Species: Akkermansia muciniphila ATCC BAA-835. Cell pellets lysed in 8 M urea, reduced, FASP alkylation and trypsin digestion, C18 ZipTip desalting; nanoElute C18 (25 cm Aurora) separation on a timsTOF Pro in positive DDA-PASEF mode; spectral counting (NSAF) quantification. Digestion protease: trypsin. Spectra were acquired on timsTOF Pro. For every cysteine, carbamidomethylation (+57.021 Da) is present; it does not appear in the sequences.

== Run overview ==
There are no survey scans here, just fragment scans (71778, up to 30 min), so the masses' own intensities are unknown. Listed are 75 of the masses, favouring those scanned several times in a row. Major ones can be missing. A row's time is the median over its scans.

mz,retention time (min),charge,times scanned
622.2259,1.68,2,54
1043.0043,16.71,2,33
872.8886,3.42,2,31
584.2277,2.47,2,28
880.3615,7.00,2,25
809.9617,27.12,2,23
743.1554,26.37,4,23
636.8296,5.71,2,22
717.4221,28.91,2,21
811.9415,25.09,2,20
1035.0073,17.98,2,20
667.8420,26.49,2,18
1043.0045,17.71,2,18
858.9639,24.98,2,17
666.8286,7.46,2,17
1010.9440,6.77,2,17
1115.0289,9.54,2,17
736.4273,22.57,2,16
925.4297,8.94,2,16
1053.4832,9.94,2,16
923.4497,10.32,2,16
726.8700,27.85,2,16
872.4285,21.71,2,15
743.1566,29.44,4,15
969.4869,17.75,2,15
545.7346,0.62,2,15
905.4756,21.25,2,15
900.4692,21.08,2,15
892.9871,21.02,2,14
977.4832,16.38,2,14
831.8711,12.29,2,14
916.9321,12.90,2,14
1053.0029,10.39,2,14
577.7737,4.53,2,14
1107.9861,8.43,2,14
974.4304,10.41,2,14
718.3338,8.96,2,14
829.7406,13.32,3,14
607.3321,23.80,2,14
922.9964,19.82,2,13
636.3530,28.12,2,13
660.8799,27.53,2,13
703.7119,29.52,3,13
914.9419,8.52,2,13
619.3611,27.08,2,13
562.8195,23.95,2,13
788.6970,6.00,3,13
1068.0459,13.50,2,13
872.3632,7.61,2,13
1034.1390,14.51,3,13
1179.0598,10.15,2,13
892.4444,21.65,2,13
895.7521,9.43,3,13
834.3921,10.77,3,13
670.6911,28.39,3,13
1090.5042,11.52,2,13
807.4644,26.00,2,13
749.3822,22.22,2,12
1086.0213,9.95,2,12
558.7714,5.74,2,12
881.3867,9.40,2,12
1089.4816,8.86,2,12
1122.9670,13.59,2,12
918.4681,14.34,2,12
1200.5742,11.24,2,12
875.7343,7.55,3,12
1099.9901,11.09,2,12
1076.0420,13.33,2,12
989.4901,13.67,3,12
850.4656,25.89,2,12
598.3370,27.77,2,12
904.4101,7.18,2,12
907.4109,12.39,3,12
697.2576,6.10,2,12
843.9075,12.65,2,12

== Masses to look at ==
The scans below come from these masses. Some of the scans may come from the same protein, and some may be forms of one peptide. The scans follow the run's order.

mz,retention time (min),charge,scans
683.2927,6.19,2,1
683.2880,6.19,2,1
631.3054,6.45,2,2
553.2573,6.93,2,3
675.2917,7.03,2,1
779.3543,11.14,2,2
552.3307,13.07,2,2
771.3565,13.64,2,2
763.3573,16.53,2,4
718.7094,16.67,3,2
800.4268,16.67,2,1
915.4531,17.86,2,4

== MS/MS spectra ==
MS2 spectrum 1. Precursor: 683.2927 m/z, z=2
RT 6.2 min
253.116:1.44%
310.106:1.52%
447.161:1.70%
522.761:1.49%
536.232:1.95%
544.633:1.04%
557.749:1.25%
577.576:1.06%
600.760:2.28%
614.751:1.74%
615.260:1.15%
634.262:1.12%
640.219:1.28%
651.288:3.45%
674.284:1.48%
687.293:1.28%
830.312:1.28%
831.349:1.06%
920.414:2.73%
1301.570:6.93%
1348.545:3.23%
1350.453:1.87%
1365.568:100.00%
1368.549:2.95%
Assigned peaks: 1365.568 [parent], 651.288 [parent-CH4SO(2+)], 600.760 [b12(2+)], 536.232 [b4], 614.751 [y12(2+)], 447.161 [y4], 310.106 [y3], 674.284 [parent-H2O(2+)], 557.749 [y11(2+)], 831.349 [b8-NH3]
Possible sequences:
1. HNFHGSPAAHGSM[+15.9949] (leaning)

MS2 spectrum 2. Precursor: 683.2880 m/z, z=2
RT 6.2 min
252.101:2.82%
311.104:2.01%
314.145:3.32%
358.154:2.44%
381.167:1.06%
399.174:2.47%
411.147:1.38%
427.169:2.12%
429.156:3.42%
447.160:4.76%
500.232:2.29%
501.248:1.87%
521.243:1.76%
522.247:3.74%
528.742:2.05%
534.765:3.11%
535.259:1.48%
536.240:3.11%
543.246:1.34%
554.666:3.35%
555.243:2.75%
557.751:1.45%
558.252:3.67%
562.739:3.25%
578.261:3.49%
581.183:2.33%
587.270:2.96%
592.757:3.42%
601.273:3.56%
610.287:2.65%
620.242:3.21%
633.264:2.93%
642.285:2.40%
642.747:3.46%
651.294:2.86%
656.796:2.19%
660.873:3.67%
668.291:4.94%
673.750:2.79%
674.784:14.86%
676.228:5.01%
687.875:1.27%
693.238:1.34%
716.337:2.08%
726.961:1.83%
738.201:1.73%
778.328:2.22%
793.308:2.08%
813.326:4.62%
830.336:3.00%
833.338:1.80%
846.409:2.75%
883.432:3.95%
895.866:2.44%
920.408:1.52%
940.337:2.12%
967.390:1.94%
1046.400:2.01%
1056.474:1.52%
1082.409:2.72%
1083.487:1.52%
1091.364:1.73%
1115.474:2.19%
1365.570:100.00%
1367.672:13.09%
Assigned peaks: 1365.570 [parent], 674.784 [parent-NH3(2+)], 668.291 [y7-H2O], 447.160 [y4], 429.156 [y4-H2O], 536.240 [b4], 830.336 [y9], 651.294 [parent-CH4SO(2+)], 399.174 [b3], 528.742 [b10(2+)], 967.390 [y10], 1056.474 [b10], 557.751 [y11(2+)], 381.167 [b3-H2O]
Possible sequences:
1. HNFHGSPAAHGSM[+15.9949] (tentative)

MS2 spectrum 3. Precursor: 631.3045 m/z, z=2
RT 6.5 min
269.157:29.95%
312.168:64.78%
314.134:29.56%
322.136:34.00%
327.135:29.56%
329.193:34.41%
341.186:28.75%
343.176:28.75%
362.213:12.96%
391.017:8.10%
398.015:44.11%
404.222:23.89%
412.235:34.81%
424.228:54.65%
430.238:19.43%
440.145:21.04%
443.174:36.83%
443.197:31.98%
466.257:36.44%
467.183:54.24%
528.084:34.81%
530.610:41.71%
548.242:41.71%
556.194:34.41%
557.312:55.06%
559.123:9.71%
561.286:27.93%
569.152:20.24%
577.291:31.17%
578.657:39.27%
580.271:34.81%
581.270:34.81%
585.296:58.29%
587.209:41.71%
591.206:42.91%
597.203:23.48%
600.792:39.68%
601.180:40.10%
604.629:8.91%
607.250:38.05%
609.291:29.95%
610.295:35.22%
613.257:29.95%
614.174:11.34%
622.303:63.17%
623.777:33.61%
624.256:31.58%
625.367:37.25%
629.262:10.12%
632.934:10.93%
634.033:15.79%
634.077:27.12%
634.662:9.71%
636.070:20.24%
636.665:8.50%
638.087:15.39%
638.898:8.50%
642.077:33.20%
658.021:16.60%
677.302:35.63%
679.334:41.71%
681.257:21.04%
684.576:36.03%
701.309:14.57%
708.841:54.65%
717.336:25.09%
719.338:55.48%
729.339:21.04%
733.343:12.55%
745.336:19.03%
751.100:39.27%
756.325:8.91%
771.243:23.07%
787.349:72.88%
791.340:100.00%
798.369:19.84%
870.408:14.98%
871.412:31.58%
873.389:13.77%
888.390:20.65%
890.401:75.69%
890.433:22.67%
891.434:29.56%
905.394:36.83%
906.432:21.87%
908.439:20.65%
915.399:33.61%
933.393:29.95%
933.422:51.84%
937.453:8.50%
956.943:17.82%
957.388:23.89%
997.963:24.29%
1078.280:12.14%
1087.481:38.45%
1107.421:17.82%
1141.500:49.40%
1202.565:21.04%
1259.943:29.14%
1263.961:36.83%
Assigned peaks: 791.340 [y8], 890.401 [y9], 312.168 [y3-NH3], 622.303 [parent-H2O(2+)], 585.296 [b7], 557.312 [a7], 933.422 [b10], 1087.481 [b12], 677.302 [y6], 412.235 [y4-H2O], 329.193 [y3], 915.399 [b10-H2O], 717.336 [a8], 430.238 [y4], 745.336 [b8], 873.389 [y9-NH3]
Possible sequences:
1. RTGGVGGCSTPGR (confident)

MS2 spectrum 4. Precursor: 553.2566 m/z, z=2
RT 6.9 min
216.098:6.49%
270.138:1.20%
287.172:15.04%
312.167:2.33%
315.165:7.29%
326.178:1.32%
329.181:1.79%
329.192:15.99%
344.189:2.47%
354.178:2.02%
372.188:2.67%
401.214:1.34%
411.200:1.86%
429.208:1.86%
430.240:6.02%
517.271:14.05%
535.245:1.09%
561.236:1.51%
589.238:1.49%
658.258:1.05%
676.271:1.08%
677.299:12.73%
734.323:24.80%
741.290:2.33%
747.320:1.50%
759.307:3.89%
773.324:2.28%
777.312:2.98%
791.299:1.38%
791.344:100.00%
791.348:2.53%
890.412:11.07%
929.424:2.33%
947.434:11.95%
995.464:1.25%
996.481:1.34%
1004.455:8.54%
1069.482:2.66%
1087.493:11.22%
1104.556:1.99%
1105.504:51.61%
Compared with scan 3, the neutral mass is about 156.10 Da lighter. Shared peaks include that scan's y3, y4, y6, y8 and y9. Moved by the same mass: scan 3's b7 to 429.208 (b6 here), b8 to 589.238 (b7 here), b10 to 777.312 (b9 here).
Assigned peaks: 1105.504 [parent], 734.323 [y7], 329.192 [y3], 287.172 [a4], 517.271 [y5], 677.299 [y6], 947.434 [y10], 890.412 [y9], 1004.455 [y11], 315.165 [b4], 216.098 [b3], 430.240 [y4], 759.307 [b9-H2O], 777.312 [b9], 372.188 [b5], 791.348 [y8], 344.189 [a5], 929.424 [y10-H2O], 312.167 [y3-NH3], 354.178 [b5-H2O], 411.200 [b6-H2O], 429.208 [b6], 589.238 [b7], 401.214 [a6], 676.271 [b8], 658.258 [b8-H2O]
Possible sequences:
1. TGGVGGCSTPGR (confident)

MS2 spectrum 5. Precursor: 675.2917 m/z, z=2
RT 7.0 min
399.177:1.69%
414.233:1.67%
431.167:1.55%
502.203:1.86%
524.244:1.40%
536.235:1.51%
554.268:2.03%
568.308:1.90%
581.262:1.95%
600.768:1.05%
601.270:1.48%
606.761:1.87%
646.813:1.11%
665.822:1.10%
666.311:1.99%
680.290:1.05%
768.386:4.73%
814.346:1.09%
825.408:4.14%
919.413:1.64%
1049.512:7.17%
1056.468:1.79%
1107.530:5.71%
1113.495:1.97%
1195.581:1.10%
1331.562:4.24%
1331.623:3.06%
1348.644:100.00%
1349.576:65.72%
Assigned peaks: 1349.576 [parent], 1113.495 [b11], 606.761 [y12(2+)], 502.203 [y5], 1056.468 [b10], 399.177 [b3], 919.413 [b9], 431.167 [y4], 536.235 [b4], 601.270 [b12(2+)+i], 814.346 [y9], 680.290 [b6], 600.768 [b12(2+)]
Possible sequences:
1. HNFHGSPAAHGSM (fairly confident)

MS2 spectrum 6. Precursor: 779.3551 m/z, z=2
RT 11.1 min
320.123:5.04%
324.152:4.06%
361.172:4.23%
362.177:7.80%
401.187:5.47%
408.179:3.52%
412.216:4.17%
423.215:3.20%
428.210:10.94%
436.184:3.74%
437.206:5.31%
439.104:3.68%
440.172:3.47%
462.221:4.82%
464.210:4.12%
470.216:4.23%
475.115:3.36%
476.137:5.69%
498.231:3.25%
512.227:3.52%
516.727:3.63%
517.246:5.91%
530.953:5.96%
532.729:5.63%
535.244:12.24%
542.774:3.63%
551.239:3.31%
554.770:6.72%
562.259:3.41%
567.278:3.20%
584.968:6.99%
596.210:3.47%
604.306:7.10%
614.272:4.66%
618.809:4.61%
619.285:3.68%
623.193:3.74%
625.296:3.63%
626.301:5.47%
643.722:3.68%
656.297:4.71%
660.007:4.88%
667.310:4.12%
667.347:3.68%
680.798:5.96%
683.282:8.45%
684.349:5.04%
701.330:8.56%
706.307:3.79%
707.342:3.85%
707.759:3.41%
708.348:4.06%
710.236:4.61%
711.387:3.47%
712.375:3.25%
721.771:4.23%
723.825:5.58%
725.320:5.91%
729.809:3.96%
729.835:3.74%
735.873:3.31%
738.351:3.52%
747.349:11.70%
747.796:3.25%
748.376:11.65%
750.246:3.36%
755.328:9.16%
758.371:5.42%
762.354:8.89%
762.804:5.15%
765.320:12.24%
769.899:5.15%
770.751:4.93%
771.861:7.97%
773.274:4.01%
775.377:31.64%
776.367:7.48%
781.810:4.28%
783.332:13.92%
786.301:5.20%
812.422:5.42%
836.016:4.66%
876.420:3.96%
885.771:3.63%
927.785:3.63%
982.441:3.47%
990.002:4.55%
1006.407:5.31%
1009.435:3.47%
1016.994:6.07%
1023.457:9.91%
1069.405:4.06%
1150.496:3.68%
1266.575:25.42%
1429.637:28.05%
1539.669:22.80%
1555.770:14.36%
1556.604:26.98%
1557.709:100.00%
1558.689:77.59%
Assigned peaks: 775.377 [y6], 1429.637 [y12], 1266.575 [y11], 783.332 [b8], 535.244 [b6], 765.320 [b8-H2O], 747.349 [parent-CH4SO(2+)], 1023.457 [y8], 517.246 [b6-H2O], 812.422 [y7-CH4SO], 876.420 [y7], 706.307 [y12-H2O(2+)], 436.184 [b5], 512.227 [y8(2+)], 1009.435 [b10]
Possible sequences:
1. GAYGSVM[+15.9949]TPEQVM[+15.9949]R (confident)

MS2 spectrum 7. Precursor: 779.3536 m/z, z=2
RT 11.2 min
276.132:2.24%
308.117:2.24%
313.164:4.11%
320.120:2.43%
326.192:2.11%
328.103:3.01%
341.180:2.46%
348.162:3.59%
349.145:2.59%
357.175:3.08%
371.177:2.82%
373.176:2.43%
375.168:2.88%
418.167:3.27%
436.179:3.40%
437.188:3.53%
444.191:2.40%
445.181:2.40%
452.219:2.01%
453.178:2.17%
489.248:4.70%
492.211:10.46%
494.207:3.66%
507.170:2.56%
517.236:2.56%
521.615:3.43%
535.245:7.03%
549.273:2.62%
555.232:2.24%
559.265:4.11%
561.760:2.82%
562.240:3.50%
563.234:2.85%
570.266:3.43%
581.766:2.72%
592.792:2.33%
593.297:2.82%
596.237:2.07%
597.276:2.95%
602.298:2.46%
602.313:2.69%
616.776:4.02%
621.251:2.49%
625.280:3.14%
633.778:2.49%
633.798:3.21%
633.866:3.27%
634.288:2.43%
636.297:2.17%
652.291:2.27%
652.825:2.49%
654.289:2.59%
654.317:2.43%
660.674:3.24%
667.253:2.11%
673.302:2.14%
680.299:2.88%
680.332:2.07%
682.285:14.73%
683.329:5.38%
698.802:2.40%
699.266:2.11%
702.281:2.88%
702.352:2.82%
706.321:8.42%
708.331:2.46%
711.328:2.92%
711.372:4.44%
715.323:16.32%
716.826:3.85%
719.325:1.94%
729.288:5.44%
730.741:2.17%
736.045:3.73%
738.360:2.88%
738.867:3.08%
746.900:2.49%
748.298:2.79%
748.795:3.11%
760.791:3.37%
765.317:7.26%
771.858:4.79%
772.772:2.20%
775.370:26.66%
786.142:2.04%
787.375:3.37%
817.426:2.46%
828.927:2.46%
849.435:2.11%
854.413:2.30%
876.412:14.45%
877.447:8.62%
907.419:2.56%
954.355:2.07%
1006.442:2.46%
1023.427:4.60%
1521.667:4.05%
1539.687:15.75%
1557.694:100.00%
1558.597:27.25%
The same precursor as scan 6 and at about the same time. The peaks in common include that scan's b5, b6, y6 and y7.
Assigned peaks: 1557.694 [parent], 775.370 [y6], 715.323 [y12(2+)], 682.285 [b7], 876.412 [y7], 706.321 [y12-H2O(2+)], 765.317 [b8-H2O], 535.245 [b6], 711.372 [y6-CH4SO], 436.179 [b5], 418.167 [b5-H2O], 633.798 [y11(2+)], 625.280 [y11-NH3(2+)], 357.175 [internal EQV], 375.168 [internal QVM[+15.9949]], 561.760 [y9(2+)], 549.273 [y4], 349.145 [b4], 654.289 [a7], 517.236 [b6-H2O], 1006.442 [y8-NH3], 719.325 [b8-CH4SO]
Possible sequences:
1. GAYGSVM[+15.9949]TPEQVM[+15.9949]R (confident)

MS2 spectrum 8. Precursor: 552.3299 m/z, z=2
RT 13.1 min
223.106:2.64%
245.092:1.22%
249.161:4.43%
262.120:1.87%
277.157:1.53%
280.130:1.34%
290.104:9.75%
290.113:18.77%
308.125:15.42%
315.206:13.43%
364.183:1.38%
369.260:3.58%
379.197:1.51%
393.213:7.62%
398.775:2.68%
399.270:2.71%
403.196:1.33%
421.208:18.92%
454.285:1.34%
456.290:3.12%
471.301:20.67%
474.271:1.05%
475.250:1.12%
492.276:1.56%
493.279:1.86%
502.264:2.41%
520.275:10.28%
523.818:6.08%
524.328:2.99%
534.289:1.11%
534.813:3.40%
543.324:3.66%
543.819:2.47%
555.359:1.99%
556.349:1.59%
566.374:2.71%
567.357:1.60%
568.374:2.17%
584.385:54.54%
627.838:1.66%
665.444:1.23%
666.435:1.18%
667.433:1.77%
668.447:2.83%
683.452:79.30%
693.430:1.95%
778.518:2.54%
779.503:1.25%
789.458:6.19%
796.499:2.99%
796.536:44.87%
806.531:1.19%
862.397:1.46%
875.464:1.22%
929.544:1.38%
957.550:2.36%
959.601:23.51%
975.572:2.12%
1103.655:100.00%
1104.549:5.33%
Assigned peaks: 1103.655 [parent], 683.452 [y6], 584.385 [y5], 796.536 [y7], 959.601 [y8], 471.301 [y4], 421.208 [b4], 290.113 [b3-H2O], 308.125 [b3], 315.206 [y3], 520.275 [b5], 393.213 [a4], 789.458 [b7], 523.818 [y9(2+)], 543.324 [parent-H2O(2+)], 369.260 [internal VIR], 398.775 [y7(2+)], 543.819 [parent-NH3(2+)], 502.264 [b5-H2O], 957.550 [b9], 567.357 [y5-NH3], 364.183 [internal SYL], 280.130 [a3], 403.196 [b4-H2O], 779.503 [y7-NH3], 666.435 [y6-NH3]
Possible sequences:
1. GSYLVIRPAK (confident)

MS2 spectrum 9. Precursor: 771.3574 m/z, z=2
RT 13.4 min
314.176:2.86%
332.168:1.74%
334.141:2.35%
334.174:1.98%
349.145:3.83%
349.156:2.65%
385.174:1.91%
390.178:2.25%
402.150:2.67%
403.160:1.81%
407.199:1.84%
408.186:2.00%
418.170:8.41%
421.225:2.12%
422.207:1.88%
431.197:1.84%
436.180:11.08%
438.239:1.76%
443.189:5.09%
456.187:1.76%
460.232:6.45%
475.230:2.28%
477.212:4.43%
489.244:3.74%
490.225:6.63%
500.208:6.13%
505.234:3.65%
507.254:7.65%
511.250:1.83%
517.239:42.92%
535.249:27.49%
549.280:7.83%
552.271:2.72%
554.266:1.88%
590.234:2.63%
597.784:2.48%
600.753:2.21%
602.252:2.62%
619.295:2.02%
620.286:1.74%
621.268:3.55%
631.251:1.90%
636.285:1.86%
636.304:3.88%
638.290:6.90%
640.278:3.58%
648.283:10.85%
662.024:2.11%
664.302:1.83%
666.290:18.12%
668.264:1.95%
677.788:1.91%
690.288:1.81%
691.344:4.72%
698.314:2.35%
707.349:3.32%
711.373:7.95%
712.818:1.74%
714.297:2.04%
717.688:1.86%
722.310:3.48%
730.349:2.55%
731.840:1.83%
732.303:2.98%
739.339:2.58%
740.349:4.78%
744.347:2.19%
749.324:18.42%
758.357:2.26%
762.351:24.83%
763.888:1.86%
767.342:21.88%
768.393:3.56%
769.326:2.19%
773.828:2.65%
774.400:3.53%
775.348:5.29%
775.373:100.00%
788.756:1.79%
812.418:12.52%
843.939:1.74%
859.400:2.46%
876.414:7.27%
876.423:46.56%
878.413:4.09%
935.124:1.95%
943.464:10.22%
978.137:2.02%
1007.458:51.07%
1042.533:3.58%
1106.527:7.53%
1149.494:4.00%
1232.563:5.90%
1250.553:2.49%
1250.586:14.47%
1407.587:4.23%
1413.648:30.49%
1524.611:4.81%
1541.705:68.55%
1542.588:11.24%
Compared with scan 7, this peptide measures about 15.99 Da lighter. Shared peaks include that scan's b4, b5, b6, y4, y6 and y7. Moved by the same mass: that scan's b7 to 666.290.
Assigned peaks: 775.373 [y6], 1541.705 [parent], 1007.458 [y8], 876.423 [y7], 517.239 [b6-H2O], 1413.648 [y12], 535.249 [b6], 762.351 [parent-H2O(2+)], 767.342 [b8], 749.324 [b8-H2O], 666.290 [b7], 1250.586 [y11], 812.418 [y7-CH4SO], 436.180 [b5], 648.283 [b7-H2O], 943.464 [y8-CH4SO], 418.170 [b5-H2O], 711.373 [y6-CH4SO], 549.280 [y4], 507.254 [a6], 1106.527 [y9], 1232.563 [y11-H2O], 349.145 [b4], 1042.533 [y9-CH4SO], 739.339 [a8], 859.400 [y7-NH3], 698.314 [y12-H2O(2+)], 758.357 [y6-NH3], 421.225 [y3], 408.186 [a5]
Possible sequences:
1. GAYGSVMTPEQVM[+15.9949]R (confident)

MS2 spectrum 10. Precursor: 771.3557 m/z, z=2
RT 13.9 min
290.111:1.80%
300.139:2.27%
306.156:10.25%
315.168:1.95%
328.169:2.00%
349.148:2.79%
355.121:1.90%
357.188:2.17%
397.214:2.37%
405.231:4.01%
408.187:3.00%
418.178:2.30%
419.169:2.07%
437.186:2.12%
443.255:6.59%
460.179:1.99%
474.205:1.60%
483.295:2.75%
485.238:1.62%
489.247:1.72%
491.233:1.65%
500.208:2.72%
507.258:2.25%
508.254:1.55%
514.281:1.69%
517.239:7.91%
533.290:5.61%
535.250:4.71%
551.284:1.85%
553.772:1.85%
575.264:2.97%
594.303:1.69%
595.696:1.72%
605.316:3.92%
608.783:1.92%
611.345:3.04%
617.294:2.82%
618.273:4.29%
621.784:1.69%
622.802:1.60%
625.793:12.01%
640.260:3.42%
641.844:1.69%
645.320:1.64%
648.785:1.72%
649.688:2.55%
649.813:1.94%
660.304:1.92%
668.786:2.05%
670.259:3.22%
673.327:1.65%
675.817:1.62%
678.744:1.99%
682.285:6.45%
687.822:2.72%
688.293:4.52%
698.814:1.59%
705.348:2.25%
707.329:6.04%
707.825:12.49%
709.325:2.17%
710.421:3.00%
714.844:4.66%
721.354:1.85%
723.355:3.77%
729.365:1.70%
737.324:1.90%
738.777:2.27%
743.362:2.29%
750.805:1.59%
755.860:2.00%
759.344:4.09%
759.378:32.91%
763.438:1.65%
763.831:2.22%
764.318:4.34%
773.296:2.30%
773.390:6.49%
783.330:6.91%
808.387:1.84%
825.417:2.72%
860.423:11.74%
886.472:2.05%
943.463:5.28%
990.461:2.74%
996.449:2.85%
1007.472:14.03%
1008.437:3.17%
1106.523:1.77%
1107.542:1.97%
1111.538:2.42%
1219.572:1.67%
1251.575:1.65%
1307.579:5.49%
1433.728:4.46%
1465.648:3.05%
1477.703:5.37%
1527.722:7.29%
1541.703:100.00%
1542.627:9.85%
The same precursor as scan 9. A modification may sit on another residue here, which would move the fragments between the two sites. The peaks in common include scan 9's b4, b6, y8 and y9.
Assigned peaks: 1541.703 [parent], 759.378 [y6], 1007.472 [y8], 625.793 [y11(2+)], 860.423 [y7], 306.156 [y2], 517.239 [b6-H2O], 783.330 [b8], 682.285 [b7], 707.329 [y12(2+)], 533.290 [y4], 943.463 [y8-CH4SO], 535.250 [b6], 405.231 [y3], 617.294 [y11-NH3(2+)], 349.148 [b4], 418.178 [b5-H2O], 507.258 [a6], 553.772 [y9(2+)], 1106.523 [y9], 698.814 [y12-NH3(2+)]
Possible sequences:
1. GAYGSVM[+15.9949]TPEQVMR (confident)

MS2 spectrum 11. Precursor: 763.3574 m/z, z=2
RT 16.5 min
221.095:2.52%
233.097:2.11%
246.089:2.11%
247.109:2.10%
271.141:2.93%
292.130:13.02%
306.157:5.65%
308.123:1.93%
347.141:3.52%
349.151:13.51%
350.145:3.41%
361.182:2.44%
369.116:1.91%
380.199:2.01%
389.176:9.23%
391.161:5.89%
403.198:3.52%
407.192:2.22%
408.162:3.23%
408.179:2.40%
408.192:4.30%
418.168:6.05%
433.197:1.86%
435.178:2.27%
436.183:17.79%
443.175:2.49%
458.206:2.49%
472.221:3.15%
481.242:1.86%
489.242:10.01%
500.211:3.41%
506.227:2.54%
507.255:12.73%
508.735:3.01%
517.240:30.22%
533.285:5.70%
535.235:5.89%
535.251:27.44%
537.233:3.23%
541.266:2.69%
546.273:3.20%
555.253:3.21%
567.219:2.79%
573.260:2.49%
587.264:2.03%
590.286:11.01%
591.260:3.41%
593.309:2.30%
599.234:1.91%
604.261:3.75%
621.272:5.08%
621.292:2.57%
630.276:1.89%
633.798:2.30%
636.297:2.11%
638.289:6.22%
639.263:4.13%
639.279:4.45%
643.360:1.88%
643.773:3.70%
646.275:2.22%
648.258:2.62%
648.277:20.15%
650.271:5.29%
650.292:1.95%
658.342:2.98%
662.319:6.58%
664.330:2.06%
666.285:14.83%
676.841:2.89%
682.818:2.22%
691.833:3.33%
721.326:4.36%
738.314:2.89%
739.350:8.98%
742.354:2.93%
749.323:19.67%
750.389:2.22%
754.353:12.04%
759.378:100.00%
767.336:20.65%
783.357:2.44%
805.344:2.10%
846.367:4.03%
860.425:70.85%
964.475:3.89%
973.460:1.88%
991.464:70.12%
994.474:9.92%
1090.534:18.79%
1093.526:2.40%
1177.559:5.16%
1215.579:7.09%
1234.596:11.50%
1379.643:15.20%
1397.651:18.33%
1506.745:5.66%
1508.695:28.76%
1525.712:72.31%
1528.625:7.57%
Against scan 10, the neutral mass is about 16.00 Da lighter. The peaks in common include that scan's b4, b6, y2, y4, y6 and y7. Shifted by that mass: that scan's b7 to 666.285, b8 to 767.336, y8 to 991.464, y9 to 1090.534.
Assigned peaks: 759.378 [y6], 1525.712 [parent], 860.425 [y7], 991.464 [y8], 517.240 [b6-H2O], 535.251 [b6], 767.336 [b8], 648.277 [b7-H2O], 749.323 [b8-H2O], 1090.534 [y9], 1397.651 [y12], 436.183 [b5], 1379.643 [y12-H2O], 666.285 [b7], 349.151 [b4], 292.130 [b3], 507.255 [a6], 754.353 [parent-H2O(2+)], 1234.596 [y11], 662.319 [y5], 418.168 [b5-H2O], 533.285 [y4], 306.157 [y2], 1177.559 [y10], 846.367 [b9-H2O], 742.354 [y6-NH3], 407.192 [internal YGSV], 308.123 [internal YGS], 973.460 [y8-H2O]
Possible sequences:
1. GAYGSVMTPEQVMR (confident)

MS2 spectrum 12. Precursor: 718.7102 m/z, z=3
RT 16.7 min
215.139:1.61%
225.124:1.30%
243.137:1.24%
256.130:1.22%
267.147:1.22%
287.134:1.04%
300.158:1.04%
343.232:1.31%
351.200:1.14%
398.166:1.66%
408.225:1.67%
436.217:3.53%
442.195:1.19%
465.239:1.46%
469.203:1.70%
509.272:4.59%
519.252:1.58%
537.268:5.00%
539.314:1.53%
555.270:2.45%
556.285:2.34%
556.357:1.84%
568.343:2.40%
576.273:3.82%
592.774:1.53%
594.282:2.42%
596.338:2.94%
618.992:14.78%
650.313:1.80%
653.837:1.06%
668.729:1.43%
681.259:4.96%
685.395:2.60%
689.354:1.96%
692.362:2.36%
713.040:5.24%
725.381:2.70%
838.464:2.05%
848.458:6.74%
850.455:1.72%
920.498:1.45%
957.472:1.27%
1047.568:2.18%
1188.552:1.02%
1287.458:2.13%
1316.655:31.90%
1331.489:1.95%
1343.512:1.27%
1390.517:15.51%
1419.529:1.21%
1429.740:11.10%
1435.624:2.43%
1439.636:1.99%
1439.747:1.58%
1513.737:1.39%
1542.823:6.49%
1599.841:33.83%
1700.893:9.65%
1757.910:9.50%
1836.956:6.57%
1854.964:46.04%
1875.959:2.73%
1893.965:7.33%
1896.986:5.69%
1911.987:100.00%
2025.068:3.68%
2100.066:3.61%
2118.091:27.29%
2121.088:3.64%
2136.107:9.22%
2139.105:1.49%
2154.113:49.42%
Assigned peaks: 1911.987 [y19], 2154.113 [parent], 1854.964 [y18], 1599.841 [y15], 1316.655 [y12], 618.992 [y18(3+)], 1429.740 [y13], 1700.893 [y16], 1757.910 [y17], 1893.965 [y19-H2O], 848.458 [y7], 1836.956 [y18-H2O], 1542.823 [y14], 713.040 [parent-NH3(3+)], 537.268 [b6-H2O], 2025.068 [y20], 436.217 [b5-H2O], 725.381 [b8], 685.395 [y6], 555.270 [b6], 594.282 [b7-H2O], 838.464 [b9], 556.357 [y5], 650.313 [y12-NH3(2+)], 469.203 [internal PGDQA], 398.166 [internal PGDQ], 215.139 [a2], 539.314 [internal PGTGLL], 343.232 [y3], 225.124 [b2-H2O], 256.130 [internal PGT], 300.158 [b3]
Possible sequences:
1. ELGPGTGLLPGDQAYEGRPVK (confident)

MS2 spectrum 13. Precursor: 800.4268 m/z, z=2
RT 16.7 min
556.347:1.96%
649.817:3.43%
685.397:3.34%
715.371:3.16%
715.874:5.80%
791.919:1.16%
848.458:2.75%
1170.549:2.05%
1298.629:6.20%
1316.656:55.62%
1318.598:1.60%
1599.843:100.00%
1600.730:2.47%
Against scan 12, this peptide measures about 554.27 Da lighter. The peaks in common include that scan's y5, y6, y7 and y12.
Assigned peaks: 1599.843 [parent], 1316.656 [y12], 1298.629 [y12-H2O], 649.817 [y12-H2O(2+)], 685.397 [y6], 715.371 [y13(2+)], 848.458 [y7], 556.347 [y5], 791.919 [parent-NH3(2+)]
Possible sequences:
1. GLLPGDQAYEGRPVK (fairly confident)

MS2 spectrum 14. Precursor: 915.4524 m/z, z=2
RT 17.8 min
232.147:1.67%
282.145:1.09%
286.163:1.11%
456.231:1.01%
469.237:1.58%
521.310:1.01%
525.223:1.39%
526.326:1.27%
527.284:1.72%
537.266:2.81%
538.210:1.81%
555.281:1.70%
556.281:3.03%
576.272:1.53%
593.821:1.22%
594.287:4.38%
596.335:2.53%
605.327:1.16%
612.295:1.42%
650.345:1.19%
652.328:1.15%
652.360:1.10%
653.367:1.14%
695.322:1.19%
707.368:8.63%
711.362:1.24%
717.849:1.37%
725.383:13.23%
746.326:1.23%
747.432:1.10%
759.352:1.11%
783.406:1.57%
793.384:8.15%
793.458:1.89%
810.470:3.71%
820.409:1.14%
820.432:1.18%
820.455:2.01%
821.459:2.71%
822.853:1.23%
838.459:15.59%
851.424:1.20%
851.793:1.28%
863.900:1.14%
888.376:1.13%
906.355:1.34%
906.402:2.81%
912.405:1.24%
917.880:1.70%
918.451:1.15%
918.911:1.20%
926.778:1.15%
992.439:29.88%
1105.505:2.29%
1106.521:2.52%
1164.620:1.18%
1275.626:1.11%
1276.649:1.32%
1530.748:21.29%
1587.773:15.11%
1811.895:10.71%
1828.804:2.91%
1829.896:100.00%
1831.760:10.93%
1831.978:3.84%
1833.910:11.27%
Against scan 12, the neutral mass is about 324.22 Da lighter. The peaks in common include that scan's b6, b8 and b9. Moved by the same mass: that scan's y12 to 992.439 (y9 here), y15 to 1275.626 (y12 here), y18 to 1530.748 (y15 here), y19 to 1587.773 (y16 here).
Assigned peaks: 1829.896 [parent], 992.439 [y9], 1530.748 [y15], 838.459 [b9], 1587.773 [y16], 725.383 [b8], 707.368 [b8-H2O], 594.287 [b7-H2O], 810.470 [a9], 537.266 [b6-H2O], 820.455 [b9-H2O], 527.284 [a6], 555.281 [b6], 612.295 [b7], 1275.626 [y12], 282.145 [b3-H2O]
Possible sequences:
1. ELGPGTGLLPGDQAYEGR (fairly confident)

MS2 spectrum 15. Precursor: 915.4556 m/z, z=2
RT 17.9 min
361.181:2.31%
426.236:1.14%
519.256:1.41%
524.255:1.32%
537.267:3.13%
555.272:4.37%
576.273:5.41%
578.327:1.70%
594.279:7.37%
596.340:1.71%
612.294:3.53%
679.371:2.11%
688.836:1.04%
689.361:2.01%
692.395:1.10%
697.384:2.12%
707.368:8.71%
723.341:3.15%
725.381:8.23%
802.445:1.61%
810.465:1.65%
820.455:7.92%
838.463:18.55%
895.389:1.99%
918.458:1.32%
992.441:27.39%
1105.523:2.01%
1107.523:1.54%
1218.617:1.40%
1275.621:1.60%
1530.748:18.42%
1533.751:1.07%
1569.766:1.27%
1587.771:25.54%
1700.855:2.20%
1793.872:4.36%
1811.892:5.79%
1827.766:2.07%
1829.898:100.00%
Same precursor as scan 14 and at about the same time. Recurring here: scan 14's b6, b7, b8, b9, y9, y12, y15 and y16.
Assigned peaks: 1829.898 [parent], 992.441 [y9], 1587.771 [y16], 838.463 [b9], 1530.748 [y15], 707.368 [b8-H2O], 725.381 [b8], 820.455 [b9-H2O], 594.279 [b7-H2O], 555.272 [b6], 612.294 [b7], 723.341 [y6], 537.267 [b6-H2O], 361.181 [y3], 1700.855 [y17], 697.384 [a8], 1105.523 [y10], 895.389 [y8], 810.465 [a9], 1275.621 [y12], 1218.617 [y11], 1569.766 [y16-H2O], 426.236 [internal PGTGL], 688.836 [y13(2+)]
Possible sequences:
1. ELGPGTGLLPGDQAYEGR (confident)

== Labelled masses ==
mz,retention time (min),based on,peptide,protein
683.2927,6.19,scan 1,HNFHGSPAAHGSM[+15.9949] (uncertain),"rplC, if the peptide is right"
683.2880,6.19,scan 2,HNFHGSPAAHGSM[+15.9949] (only a guess),"rplC, if the peptide is right"
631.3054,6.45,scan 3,RTGGVGGCSTPGR,rplC
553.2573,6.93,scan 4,TGGVGGCSTPGR,rplC
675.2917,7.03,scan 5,HNFHGSPAAHGSM,rplC
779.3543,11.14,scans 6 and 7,GAYGSVM[+15.9949]TPEQVM[+15.9949]R,Outer membrane protein assembly factor BamA (B2UQZ4)
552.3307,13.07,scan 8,GSYLVIRPAK,rplC
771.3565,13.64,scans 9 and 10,GAYGSVM[+15.9949]TPEQVMR,Outer membrane protein assembly factor BamA (B2UQZ4)
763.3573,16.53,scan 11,GAYGSVMTPEQVMR,Outer membrane protein assembly factor BamA (B2UQZ4)
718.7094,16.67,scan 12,ELGPGTGLLPGDQAYEGRPVK,Outer membrane protein assembly factor BamA (B2UQZ4)
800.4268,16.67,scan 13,GLLPGDQAYEGRPVK,Outer membrane protein assembly factor BamA (B2UQZ4)
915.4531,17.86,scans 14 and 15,ELGPGTGLLPGDQAYEGR,Outer membrane protein assembly factor BamA (B2UQZ4)

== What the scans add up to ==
- Scans 3, 4, 5 and 8: 4 peptides of Large ribosomal subunit protein uL3 (rplC, B2UMU0). These scans cover residues 128-140, 144-156 and 200-209 of its 211 residues. Scans 1 and 2 may belong here too.
- Scans 6, 7, 9, 10, 11, 12, 13, 14 and 15: 4 peptides of Outer membrane protein assembly factor BamA (Amuc_1053, B2UQZ4). These scans cover residues 30-64 of its 807 residues.